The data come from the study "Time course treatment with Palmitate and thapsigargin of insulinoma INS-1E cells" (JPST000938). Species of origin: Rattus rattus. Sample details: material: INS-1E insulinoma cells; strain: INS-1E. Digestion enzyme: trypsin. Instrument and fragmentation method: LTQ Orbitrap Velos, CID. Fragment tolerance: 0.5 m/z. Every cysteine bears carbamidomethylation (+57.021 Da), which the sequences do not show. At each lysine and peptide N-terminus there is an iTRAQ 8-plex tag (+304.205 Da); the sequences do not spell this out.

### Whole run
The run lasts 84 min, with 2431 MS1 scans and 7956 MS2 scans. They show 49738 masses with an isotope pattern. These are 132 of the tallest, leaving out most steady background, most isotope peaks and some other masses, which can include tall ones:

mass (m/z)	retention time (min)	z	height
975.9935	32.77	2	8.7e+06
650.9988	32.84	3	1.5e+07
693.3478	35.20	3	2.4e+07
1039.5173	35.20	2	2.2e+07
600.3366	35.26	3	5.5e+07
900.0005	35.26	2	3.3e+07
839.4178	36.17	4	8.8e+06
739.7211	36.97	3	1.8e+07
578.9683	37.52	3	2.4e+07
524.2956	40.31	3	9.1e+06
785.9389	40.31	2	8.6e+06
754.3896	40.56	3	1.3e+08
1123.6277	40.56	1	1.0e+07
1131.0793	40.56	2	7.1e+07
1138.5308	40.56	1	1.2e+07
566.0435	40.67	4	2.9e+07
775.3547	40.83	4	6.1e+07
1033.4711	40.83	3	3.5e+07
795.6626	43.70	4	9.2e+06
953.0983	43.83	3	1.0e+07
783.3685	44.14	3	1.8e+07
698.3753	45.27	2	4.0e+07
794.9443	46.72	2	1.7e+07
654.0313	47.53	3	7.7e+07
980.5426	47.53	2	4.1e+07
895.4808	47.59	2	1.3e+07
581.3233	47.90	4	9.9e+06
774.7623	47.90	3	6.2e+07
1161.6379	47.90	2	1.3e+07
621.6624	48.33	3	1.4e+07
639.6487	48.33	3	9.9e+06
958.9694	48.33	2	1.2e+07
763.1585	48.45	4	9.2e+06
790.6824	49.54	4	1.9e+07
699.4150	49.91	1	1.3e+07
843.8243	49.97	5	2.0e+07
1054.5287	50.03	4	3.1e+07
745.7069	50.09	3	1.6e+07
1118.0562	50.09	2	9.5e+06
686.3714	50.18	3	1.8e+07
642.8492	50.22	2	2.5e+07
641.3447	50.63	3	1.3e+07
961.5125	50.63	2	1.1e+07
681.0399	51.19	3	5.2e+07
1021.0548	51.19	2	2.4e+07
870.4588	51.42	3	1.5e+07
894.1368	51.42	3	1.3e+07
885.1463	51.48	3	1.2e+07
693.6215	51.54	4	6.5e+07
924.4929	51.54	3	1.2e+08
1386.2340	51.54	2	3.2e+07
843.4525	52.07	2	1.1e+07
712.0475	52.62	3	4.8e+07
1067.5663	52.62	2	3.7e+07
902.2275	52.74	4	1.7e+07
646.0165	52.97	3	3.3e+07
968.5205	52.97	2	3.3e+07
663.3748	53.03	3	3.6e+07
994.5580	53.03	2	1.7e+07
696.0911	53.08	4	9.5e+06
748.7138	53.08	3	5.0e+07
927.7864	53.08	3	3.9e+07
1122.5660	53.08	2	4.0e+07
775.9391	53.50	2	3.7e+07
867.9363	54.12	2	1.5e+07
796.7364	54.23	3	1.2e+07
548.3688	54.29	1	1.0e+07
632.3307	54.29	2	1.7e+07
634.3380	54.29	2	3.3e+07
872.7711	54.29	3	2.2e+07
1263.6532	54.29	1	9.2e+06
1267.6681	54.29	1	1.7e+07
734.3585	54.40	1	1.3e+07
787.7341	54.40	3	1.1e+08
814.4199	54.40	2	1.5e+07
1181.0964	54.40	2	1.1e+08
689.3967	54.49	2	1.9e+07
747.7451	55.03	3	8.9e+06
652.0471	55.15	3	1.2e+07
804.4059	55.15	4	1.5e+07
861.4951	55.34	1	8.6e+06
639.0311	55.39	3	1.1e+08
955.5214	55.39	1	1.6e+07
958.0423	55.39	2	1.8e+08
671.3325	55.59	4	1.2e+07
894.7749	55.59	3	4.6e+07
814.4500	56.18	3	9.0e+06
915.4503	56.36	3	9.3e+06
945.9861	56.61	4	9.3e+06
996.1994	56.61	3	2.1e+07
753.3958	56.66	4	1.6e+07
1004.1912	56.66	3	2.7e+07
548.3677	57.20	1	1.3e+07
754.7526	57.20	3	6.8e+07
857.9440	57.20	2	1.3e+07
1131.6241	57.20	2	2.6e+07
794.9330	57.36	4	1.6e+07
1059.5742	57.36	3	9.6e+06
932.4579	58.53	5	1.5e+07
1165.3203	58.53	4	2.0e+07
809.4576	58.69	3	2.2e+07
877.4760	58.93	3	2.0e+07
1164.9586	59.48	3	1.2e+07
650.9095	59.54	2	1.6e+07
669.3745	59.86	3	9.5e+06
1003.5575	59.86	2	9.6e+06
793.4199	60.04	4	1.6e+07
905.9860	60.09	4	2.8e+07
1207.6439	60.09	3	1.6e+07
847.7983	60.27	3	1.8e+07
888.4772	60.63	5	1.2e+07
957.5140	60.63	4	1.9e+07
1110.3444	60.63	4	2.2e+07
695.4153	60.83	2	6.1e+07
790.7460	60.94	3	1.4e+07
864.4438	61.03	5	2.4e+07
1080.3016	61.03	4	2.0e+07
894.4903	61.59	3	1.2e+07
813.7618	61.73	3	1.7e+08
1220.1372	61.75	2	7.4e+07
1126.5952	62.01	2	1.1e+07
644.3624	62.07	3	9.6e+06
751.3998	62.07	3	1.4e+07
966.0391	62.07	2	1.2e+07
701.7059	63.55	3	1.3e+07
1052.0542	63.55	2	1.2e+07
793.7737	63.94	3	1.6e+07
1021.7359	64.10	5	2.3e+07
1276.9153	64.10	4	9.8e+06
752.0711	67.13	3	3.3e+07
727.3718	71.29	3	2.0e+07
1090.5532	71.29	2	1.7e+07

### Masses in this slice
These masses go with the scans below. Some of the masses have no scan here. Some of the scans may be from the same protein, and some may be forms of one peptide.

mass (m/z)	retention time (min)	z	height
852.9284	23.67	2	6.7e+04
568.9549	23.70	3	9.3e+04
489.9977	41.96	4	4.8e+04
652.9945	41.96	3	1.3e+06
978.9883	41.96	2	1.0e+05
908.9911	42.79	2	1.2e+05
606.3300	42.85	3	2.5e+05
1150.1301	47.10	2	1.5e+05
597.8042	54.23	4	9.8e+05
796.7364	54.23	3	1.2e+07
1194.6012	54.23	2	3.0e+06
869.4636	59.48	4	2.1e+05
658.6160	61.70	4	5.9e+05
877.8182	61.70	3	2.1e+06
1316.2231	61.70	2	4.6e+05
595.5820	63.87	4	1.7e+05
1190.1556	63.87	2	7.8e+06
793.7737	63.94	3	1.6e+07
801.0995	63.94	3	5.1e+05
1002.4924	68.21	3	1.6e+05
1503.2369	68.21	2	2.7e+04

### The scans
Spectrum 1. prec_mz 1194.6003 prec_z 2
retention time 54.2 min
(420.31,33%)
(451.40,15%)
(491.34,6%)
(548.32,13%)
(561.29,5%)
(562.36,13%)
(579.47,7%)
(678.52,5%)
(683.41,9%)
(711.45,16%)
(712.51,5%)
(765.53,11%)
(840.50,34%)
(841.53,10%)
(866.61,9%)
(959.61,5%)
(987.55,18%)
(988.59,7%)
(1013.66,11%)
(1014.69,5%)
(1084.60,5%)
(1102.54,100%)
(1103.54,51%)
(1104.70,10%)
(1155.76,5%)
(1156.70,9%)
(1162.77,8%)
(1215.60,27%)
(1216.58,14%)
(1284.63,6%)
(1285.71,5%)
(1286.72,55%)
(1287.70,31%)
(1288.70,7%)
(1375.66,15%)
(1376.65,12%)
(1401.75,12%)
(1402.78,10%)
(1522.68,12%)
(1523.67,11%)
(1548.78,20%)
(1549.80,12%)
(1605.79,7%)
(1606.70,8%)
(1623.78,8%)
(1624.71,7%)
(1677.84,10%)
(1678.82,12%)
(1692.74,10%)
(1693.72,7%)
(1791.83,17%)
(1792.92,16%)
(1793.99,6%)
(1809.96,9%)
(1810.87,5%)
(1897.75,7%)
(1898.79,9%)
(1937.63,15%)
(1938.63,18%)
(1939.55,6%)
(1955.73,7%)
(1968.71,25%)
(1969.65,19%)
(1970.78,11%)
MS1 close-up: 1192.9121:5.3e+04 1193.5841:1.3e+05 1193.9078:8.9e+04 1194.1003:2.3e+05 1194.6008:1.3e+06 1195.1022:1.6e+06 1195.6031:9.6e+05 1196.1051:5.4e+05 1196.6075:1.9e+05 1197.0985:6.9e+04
Interpreted peaks:
  420.31 b1
  451.40 y1
  491.34 b2
  548.32 b3
  561.29 y2-H2O
  562.36 y2-NH3
  579.47 y2
  678.52 y3
  683.41 a4
  711.45 b4
  712.51 b4 isotope
  765.53 y4
  840.50 b5
  841.53 b5 isotope
  866.61 y5
  959.61 a6
  987.55 b6
  988.59 b6 isotope
  1013.66 y6
  1014.69 y6 isotope
  1084.60 b7-H2O
  1102.54 b7
  1103.54 b7 isotope
  1155.76 y7-H2O
  1156.70 y7-NH3
  1215.60 b8
  1216.58 b8 isotope
  1286.72 y8
  1287.70 y8 isotope
  1375.66 b9
  1376.65 b9 isotope
  1401.75 y9
  1402.78 y9 isotope
  1522.68 b10
  1523.67 b10 isotope
  1548.78 y10
  1549.80 y10 isotope
  1605.79 b11-H2O
  1606.70 b11-NH3
  1623.78 b11
  1624.71 b11 isotope
  1677.84 y11
  1678.82 y11 isotope
  1692.74 b12-H2O
  1693.72 b12-H2O isotope
  1791.83 b13-H2O
  1792.92 b13-H2O isotope
  1809.96 b13
  1810.87 b13 isotope
ID: DAGYEFDICFTSVQK [secure, 99%]
Protein: Phosphoglycerate mutase 1 (Pgam1, P25113, Rattus norvegicus)

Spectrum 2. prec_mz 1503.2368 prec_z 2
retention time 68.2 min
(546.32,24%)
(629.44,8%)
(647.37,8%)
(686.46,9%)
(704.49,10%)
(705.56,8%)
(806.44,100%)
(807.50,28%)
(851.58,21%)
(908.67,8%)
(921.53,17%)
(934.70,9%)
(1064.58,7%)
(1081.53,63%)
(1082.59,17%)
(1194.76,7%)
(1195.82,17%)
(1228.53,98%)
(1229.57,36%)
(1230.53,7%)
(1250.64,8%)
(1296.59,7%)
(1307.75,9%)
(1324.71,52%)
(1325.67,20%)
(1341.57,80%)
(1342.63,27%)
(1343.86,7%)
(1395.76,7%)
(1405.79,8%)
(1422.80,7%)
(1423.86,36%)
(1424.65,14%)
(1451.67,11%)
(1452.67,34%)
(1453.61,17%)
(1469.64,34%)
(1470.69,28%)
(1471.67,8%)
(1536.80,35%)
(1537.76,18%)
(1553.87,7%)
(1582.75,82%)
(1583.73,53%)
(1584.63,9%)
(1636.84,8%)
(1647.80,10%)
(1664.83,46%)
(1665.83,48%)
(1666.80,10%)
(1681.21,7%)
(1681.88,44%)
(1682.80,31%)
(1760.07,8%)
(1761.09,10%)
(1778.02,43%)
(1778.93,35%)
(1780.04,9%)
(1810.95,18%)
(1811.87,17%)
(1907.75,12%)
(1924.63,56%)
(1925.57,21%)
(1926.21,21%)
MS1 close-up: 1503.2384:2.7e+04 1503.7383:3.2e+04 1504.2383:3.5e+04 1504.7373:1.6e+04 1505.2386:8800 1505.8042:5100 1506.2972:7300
Interpreted peaks:
  546.32 b2
  629.44 b3-H2O
  647.37 b3
  686.46 b4-H2O
  704.49 b4
  806.44 y7
  807.50 y7 isotope
  851.58 b5
  921.53 y8
  1064.58 b7-NH3
  1081.53 y9 or b7
  1195.82 b8
  1228.53 y10
  1229.57 y10 isotope
  1296.59 a9
  1307.75 b9-NH3
  1324.71 b9
  1325.67 b9 isotope
  1341.57 y11
  1342.63 y11 isotope
  1395.76 a10
  1405.79 b10-H2O
  1423.86 b10
  1451.67 y12-H2O
  1452.67 y12-NH3
  1453.61 y12-NH3 isotope
  1469.64 y12
  1470.69 y12 isotope
  1536.80 b11
  1537.76 b11 isotope
  1582.75 y13
  1583.73 y13 isotope
  1636.84 a12
  1647.80 b12-NH3
  1664.83 b12
  1665.83 b12 isotope
  1681.88 y14
  1682.80 y14 isotope
  1760.07 b13-H2O
  1778.02 b13
  1778.93 b13 isotope
  1810.95 y15
  1811.87 y15 isotope
ID: LQTGFTENEVLQIFCDTCEAVAR [secure, 99%]
Protein: AP2-associated protein kinase 1 (Aak1, A0A8I6A6D5, Rattus norvegicus)

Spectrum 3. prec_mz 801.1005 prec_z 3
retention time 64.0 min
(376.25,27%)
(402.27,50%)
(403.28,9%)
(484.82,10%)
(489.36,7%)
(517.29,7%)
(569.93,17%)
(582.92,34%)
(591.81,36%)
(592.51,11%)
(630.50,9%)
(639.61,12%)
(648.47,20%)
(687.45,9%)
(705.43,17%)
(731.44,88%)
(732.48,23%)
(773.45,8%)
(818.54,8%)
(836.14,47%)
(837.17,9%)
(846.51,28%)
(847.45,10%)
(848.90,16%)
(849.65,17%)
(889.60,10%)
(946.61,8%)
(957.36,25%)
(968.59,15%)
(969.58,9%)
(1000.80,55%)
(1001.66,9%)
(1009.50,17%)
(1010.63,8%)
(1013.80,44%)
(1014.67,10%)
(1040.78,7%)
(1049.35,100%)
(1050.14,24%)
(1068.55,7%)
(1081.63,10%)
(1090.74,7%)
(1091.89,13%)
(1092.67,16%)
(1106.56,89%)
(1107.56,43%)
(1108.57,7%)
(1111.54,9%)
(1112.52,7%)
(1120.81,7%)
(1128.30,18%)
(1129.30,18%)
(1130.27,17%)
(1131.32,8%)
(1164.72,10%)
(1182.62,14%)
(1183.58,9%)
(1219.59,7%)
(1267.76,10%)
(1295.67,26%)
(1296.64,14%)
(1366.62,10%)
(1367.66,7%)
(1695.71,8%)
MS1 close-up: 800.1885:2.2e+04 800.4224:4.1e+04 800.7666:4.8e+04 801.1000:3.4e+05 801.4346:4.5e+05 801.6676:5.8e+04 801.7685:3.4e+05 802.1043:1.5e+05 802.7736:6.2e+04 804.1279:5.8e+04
Interpreted peaks: no assignments
ID: not identified

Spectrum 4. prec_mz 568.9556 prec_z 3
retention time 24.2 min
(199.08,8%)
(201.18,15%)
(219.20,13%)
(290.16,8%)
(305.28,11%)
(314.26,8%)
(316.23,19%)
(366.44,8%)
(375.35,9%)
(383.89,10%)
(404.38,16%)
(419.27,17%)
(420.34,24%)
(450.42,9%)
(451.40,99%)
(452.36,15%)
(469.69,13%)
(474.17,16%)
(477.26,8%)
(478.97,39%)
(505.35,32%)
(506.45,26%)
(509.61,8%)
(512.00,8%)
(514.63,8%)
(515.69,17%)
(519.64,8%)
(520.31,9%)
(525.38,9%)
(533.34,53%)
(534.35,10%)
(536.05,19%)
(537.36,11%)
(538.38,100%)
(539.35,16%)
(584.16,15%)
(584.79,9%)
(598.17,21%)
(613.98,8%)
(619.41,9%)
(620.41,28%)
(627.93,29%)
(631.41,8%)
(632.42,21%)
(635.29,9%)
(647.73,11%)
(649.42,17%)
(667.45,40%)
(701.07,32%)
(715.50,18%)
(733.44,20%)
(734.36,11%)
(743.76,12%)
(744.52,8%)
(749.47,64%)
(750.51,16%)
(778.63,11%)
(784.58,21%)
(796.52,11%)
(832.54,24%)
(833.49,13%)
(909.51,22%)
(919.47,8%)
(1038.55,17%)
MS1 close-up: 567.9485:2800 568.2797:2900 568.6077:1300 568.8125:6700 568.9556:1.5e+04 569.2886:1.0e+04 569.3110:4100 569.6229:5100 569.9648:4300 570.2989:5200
Interpreted peaks:
  366.44 b4-H2O 2+
  375.35 b4 2+
  420.34 b1
  451.40 y1
  452.36 y1 isotope
  478.97 y5 2+
  505.35 a2
  533.34 b2
  534.35 b2 isotope
  538.38 y2
  539.35 y2 isotope
  620.41 b3
  627.93 b8 2+
  649.42 y3-H2O
  667.45 y3
  749.47 b4
  750.51 b4 isotope
  796.52 y4
  909.51 b5
  1038.55 b6
ID: DLSECEESK [secure, 99%]
Protein: Glucagon-like peptide 1 receptor (Glp1r, P32301, Rattus norvegicus)

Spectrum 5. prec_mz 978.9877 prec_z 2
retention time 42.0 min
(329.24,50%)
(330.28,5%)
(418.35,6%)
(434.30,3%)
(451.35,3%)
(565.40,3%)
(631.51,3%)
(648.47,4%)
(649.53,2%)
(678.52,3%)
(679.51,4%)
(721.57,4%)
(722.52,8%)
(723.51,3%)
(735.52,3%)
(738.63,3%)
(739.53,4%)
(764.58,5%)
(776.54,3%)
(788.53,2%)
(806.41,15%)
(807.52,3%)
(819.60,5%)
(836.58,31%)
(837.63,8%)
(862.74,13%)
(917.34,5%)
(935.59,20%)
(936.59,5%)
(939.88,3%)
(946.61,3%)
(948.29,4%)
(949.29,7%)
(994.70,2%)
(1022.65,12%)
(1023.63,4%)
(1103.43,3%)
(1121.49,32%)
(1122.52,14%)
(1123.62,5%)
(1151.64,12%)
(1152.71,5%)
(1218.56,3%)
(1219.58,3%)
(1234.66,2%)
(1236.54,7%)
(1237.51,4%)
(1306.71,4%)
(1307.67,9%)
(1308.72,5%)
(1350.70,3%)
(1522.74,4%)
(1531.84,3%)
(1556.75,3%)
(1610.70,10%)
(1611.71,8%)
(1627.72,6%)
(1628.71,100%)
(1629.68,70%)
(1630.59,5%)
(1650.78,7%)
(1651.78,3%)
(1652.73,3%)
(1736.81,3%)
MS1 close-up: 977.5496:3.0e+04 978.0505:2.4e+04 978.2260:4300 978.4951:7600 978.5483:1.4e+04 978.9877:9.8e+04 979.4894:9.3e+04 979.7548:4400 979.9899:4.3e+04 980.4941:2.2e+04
Interpreted peaks:
  329.24 y3
  418.35 b1
  565.40 b2
  721.57 b3
  735.52 y7
  788.53 y8-H2O
  806.41 y8
  807.52 y8 isotope
  819.60 b4-NH3
  836.58 b4
  837.63 b4 isotope
  935.59 y9
  936.59 y9 isotope
  994.70 a6
  1022.65 b6
  1023.63 b6 isotope
  1103.43 y11-H2O
  1121.49 y11
  1122.52 y11 isotope
  1151.64 b7
  1152.71 b7 isotope
  1218.56 y12-H2O
  1236.54 y12
  1237.51 y12 isotope
  1350.70 b10
  1522.74 y14-NH3
  1610.70 b12-H2O
  1611.71 b12-H2O isotope
  1628.71 b12
  1629.68 b12 isotope
ID: IFRDGEEAGAYDGPR [secure, 99%]
Protein: Protein disulfide-isomerase A3 (Pdia3, P11598, Rattus norvegicus)

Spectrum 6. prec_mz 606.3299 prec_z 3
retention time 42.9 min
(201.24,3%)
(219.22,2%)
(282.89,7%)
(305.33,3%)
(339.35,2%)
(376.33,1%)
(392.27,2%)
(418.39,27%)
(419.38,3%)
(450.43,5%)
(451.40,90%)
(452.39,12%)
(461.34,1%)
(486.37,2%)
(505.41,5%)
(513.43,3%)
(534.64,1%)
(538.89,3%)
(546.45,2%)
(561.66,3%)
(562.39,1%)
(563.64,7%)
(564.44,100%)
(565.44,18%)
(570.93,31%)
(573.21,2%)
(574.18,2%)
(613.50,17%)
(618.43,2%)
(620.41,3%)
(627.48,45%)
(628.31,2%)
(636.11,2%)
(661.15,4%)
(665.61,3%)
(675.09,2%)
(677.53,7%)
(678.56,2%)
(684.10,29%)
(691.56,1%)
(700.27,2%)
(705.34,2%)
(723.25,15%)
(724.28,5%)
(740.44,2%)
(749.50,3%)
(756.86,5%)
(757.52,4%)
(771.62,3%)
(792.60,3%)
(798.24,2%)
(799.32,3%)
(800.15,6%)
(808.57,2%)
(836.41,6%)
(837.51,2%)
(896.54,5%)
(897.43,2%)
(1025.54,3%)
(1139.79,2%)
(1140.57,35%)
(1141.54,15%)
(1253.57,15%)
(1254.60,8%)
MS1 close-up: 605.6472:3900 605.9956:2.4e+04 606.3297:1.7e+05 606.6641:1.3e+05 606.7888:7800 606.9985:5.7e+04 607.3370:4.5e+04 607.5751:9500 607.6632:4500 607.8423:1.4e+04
Interpreted peaks:
  282.89 y2 2+
  418.39 b1
  419.38 b1 isotope
  451.40 y1
  452.39 y1 isotope
  505.41 b2
  513.43 b6 2+
  564.44 y2
  565.44 y2 isotope
  570.93 b7 2+
  618.43 b8-H2O 2+
  620.41 b3
  627.48 b8 2+
  677.53 y3
  678.56 y3 isotope
  684.10 b9 2+
  749.50 b4
  792.60 y4
  896.54 b5
  897.43 b5 isotope
  1025.54 b6
  1140.57 b7
  1141.54 b7 isotope
  1253.57 b8
  1254.60 b8 isotope
ID: ISDEM(ox)EDIIK [secure, 99%]
Protein: gamma-glutamylcyclotransferase (Ggct, D3ZPV8, Rattus norvegicus)

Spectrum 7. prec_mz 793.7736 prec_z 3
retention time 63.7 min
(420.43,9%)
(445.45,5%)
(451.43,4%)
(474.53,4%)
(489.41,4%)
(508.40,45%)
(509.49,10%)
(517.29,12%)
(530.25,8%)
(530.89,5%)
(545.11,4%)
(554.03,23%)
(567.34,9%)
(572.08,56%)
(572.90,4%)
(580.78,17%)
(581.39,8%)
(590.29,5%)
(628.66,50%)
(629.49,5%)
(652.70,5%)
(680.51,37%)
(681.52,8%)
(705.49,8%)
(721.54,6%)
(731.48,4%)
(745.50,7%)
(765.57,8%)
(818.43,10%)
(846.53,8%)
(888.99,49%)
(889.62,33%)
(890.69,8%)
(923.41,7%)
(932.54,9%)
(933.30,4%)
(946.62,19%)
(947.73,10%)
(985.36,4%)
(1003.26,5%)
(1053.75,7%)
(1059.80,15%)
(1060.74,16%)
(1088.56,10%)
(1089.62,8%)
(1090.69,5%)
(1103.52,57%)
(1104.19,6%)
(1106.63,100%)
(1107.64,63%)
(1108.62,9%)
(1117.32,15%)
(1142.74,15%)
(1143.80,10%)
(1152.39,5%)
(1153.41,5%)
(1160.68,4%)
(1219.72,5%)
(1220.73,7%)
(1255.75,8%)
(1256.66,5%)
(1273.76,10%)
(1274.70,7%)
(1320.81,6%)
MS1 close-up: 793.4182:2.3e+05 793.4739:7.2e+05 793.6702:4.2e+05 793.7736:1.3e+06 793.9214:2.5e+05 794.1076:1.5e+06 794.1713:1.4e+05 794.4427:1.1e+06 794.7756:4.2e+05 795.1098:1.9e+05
Interpreted peaks:
  489.41 b2
  517.29 y4
  554.03 y9 2+
  572.08 b9-H2O 2+
  580.78 b9 2+
  628.66 b10-H2O 2+
  705.49 b4
  731.48 y6
  818.43 b5
  846.53 y7
  889.62 b6
  890.69 b6 isotope
  946.62 b7
  947.73 b7 isotope
  1053.75 b17 2+
  1059.80 b8
  1088.56 y9-H2O
  1089.62 y9-H2O isotope
  1103.52 b18 2+
  1106.63 y9
  1107.64 y9 isotope
  1142.74 b9-H2O
  1143.80 b9-H2O isotope
  1160.68 b9
  1219.72 y10
  1273.76 b10
  1274.70 b10 isotope
  1320.81 y11
ID: ALSEIAGITLPYDTLDQVR [secure, 99%]
Protein: NADH-ubiquinone oxidoreductase 75 kDa subunit, mitochondrial (Ndufs1, Q66HF1, Rattus norvegicus)

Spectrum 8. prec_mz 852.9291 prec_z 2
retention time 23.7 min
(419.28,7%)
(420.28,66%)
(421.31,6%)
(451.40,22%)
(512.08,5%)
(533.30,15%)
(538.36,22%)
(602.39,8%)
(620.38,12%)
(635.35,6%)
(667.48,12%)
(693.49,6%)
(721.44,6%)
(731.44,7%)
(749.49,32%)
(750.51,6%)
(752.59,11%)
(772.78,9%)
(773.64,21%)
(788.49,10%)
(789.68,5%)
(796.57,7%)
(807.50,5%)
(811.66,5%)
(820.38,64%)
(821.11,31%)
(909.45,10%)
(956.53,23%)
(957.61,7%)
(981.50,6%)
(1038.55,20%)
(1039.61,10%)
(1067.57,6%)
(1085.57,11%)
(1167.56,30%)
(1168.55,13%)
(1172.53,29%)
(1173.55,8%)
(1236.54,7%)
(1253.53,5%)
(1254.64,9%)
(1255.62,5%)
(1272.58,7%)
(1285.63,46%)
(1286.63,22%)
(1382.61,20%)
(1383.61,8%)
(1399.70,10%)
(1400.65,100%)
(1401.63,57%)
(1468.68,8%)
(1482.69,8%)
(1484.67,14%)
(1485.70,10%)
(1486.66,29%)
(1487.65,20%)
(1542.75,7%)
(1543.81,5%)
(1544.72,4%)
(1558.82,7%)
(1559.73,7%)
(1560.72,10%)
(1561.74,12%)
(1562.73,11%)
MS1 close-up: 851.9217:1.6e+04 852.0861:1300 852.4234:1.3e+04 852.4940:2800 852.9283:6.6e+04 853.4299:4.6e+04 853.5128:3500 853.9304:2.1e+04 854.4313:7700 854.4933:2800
The same neutral mass as scan 4, in a different charge state and at about the same time. The peaks in common include scan 4's b3, b4, b5, b6, y1, y2, y3 and y4.
Interpreted peaks:
  420.28 b1
  421.31 b1 isotope
  451.40 y1
  533.30 b2
  538.36 y2
  602.39 b3-H2O
  620.38 b3
  667.48 y3
  721.44 a4
  731.44 b4-H2O
  749.49 b4
  750.51 b4 isotope
  796.57 y4
  909.45 b5
  956.53 y5
  957.61 y5 isotope
  1038.55 b6
  1039.61 b6 isotope
  1067.57 y6-H2O
  1085.57 y6
  1167.56 b7
  1168.55 b7 isotope
  1172.53 y7
  1173.55 y7 isotope
  1236.54 b8-H2O
  1254.64 b8
  1255.62 b8 isotope
  1285.63 y8
  1286.63 y8 isotope
ID: DLSECEESK [secure, 99%]
Protein: Glucagon-like peptide 1 receptor (Glp1r, P32301, Rattus norvegicus)

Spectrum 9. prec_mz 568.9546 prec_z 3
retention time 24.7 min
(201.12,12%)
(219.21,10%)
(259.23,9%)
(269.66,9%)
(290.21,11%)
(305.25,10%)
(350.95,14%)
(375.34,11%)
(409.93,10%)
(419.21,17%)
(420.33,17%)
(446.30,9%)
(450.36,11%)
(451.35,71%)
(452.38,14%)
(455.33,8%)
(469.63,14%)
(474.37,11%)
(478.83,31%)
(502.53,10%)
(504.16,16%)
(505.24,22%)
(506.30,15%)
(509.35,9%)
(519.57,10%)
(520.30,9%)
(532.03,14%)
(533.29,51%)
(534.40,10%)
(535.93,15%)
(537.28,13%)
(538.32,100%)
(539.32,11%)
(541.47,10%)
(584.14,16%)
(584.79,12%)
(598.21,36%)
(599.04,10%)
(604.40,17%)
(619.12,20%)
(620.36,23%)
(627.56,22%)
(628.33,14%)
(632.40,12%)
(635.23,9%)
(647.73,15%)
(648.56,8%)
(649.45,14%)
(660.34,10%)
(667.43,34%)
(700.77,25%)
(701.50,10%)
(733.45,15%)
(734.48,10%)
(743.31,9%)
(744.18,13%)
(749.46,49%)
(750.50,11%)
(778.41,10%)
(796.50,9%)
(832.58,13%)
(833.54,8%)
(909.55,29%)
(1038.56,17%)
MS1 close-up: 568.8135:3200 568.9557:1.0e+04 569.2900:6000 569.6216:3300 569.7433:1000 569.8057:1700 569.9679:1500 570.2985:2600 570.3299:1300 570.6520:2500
The same neutral mass as scan 8, at another charge. The peaks in common include scan 8's b3, b4, b5, b6, y1, y2, y3 and y4.
Interpreted peaks:
  375.34 b4 2+
  420.33 b1
  451.35 y1
  452.38 y1 isotope
  455.33 b5 2+
  478.83 y5 2+
  533.29 b2
  534.40 b2 isotope
  538.32 y2
  539.32 y2 isotope
  620.36 b3
  649.45 y3-H2O
  667.43 y3
  749.46 b4
  750.50 b4 isotope
  796.50 y4
  909.55 b5
  1038.56 b6
ID: DLSECEESK [secure, 99%]
Protein: Glucagon-like peptide 1 receptor (Glp1r, P32301, Rattus norvegicus)

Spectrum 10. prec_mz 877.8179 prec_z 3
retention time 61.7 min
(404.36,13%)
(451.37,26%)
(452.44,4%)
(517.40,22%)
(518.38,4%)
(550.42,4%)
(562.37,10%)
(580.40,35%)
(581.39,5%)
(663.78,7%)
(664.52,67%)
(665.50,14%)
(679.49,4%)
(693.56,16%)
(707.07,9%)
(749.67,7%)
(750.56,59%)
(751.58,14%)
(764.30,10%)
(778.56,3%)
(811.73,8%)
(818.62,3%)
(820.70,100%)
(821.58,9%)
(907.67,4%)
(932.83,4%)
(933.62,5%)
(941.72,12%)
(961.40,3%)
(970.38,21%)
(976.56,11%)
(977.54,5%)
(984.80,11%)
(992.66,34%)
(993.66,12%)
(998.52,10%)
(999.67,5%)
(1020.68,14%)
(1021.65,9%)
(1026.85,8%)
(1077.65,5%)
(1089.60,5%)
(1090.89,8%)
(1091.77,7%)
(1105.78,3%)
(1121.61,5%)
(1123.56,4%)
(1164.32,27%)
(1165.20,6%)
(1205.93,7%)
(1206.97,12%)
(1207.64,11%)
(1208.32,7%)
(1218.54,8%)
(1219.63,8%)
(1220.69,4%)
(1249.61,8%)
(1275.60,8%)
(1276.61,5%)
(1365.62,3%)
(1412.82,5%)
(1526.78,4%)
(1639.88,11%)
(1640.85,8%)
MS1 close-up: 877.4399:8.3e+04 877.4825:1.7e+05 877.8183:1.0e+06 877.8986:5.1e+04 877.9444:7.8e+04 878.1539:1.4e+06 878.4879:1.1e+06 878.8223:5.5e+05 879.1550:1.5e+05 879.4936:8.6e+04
Interpreted peaks:
  404.36 b1
  451.37 y1
  452.44 y1 isotope
  517.40 b2
  518.38 b2 isotope
  562.37 y2-H2O
  580.40 y2
  581.39 y2 isotope
  664.52 b3
  665.50 b3 isotope
  693.56 y3
  707.07 b10 2+
  750.56 y4
  751.58 y4 isotope
  764.30 b11 2+
  811.73 b12-H2O 2+
  818.62 b5
  820.70 b12 2+
  907.67 y13 2+
  933.62 b6
  941.72 b14 2+
  970.38 b15 2+
  984.80 y15 2+
  992.66 y6
  993.66 y6 isotope
  1020.68 b7
  1021.65 b7 isotope
  1026.85 b16 2+
  1105.78 y7
  1121.61 b8
  1249.61 b9
  1412.82 b10
  1526.78 b11
  1639.88 b12
  1640.85 b12 isotope
ID: VLFPGN(deam)STQYNILEGLEK [probable, 95%]
Protein: Microtubule-associated protein 1B (Map1b, P15205, Rattus norvegicus)

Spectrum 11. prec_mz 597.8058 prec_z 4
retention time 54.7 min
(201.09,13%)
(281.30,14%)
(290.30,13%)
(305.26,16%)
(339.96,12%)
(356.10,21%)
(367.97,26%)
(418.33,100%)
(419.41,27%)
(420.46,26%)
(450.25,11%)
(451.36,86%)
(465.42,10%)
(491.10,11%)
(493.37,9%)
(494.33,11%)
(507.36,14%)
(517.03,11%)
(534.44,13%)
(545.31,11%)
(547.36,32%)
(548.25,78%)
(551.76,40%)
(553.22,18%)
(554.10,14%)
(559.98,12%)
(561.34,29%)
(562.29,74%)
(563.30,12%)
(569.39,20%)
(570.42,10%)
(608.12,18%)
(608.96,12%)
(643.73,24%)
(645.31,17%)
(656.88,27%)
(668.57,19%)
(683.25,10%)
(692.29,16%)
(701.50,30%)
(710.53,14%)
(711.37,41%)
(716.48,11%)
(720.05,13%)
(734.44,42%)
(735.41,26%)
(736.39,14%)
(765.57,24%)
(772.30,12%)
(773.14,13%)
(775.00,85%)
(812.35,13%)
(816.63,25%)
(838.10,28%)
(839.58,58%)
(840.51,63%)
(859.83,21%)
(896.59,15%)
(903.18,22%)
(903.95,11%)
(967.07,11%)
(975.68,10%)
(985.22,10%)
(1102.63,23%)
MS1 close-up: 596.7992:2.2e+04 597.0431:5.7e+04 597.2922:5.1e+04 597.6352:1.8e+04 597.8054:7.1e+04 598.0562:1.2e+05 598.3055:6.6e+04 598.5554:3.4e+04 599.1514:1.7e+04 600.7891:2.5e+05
The same neutral mass as scan 1, in a different charge state. Recurring here: scan 1's b3, b4, b5, b7, y1 and y4.
Interpreted peaks:
  290.30 y2 2+
  339.96 y3 2+
  451.36 y1
  507.36 y6 2+
  548.25 b3
  551.76 b7 2+
  701.50 y9 2+
  711.37 b4
  765.57 y4
  775.00 y10 2+
  839.58 y11 2+
  840.51 b5
  896.59 b13-H2O 2+
  985.22 y14 2+
  1102.63 b7
ID: DAGYEFDICFTSVQK [secure, 99%]
Protein: Phosphoglycerate mutase 1 (Pgam1, P25113, Rattus norvegicus)

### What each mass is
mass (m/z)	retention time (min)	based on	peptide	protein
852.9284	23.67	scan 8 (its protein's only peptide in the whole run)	DLSECEESK	Glp1r (rests on one peptide)
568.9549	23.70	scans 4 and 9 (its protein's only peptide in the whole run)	DLSECEESK	Glp1r (rests on one peptide)
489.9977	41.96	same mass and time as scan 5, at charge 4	IFRDGEEAGAYDGPR	Pdia3
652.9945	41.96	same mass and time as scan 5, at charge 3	IFRDGEEAGAYDGPR	Pdia3
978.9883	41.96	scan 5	IFRDGEEAGAYDGPR	Pdia3
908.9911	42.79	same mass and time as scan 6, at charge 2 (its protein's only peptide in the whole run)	ISDEM(ox)EDIIK	Ggct (rests on one peptide)
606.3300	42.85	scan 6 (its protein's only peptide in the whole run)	ISDEM(ox)EDIIK	Ggct (rests on one peptide)
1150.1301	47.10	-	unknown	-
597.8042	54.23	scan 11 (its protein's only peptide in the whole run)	DAGYEFDICFTSVQK	Pgam1 (rests on one peptide)
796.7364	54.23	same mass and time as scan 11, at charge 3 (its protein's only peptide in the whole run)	DAGYEFDICFTSVQK	Pgam1 (rests on one peptide)
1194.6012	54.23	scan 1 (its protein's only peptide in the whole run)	DAGYEFDICFTSVQK	Pgam1 (rests on one peptide)
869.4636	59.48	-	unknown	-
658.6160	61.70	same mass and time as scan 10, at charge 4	VLFPGN(deam)STQYNILEGLEK	Map1b
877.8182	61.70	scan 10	VLFPGN(deam)STQYNILEGLEK	Map1b
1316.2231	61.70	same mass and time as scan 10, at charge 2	VLFPGN(deam)STQYNILEGLEK	Map1b
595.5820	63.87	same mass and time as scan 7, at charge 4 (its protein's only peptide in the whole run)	ALSEIAGITLPYDTLDQVR	Ndufs1 (rests on one peptide)
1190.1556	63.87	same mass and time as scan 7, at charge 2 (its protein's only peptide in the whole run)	ALSEIAGITLPYDTLDQVR	Ndufs1 (rests on one peptide)
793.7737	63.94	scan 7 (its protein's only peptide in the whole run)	ALSEIAGITLPYDTLDQVR	Ndufs1 (rests on one peptide)
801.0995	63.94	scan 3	unknown	-
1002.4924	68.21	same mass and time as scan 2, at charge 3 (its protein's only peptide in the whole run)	LQTGFTENEVLQIFCDTCEAVAR	Aak1 (rests on one peptide)
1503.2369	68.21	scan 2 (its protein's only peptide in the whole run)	LQTGFTENEVLQIFCDTCEAVAR	Aak1 (rests on one peptide)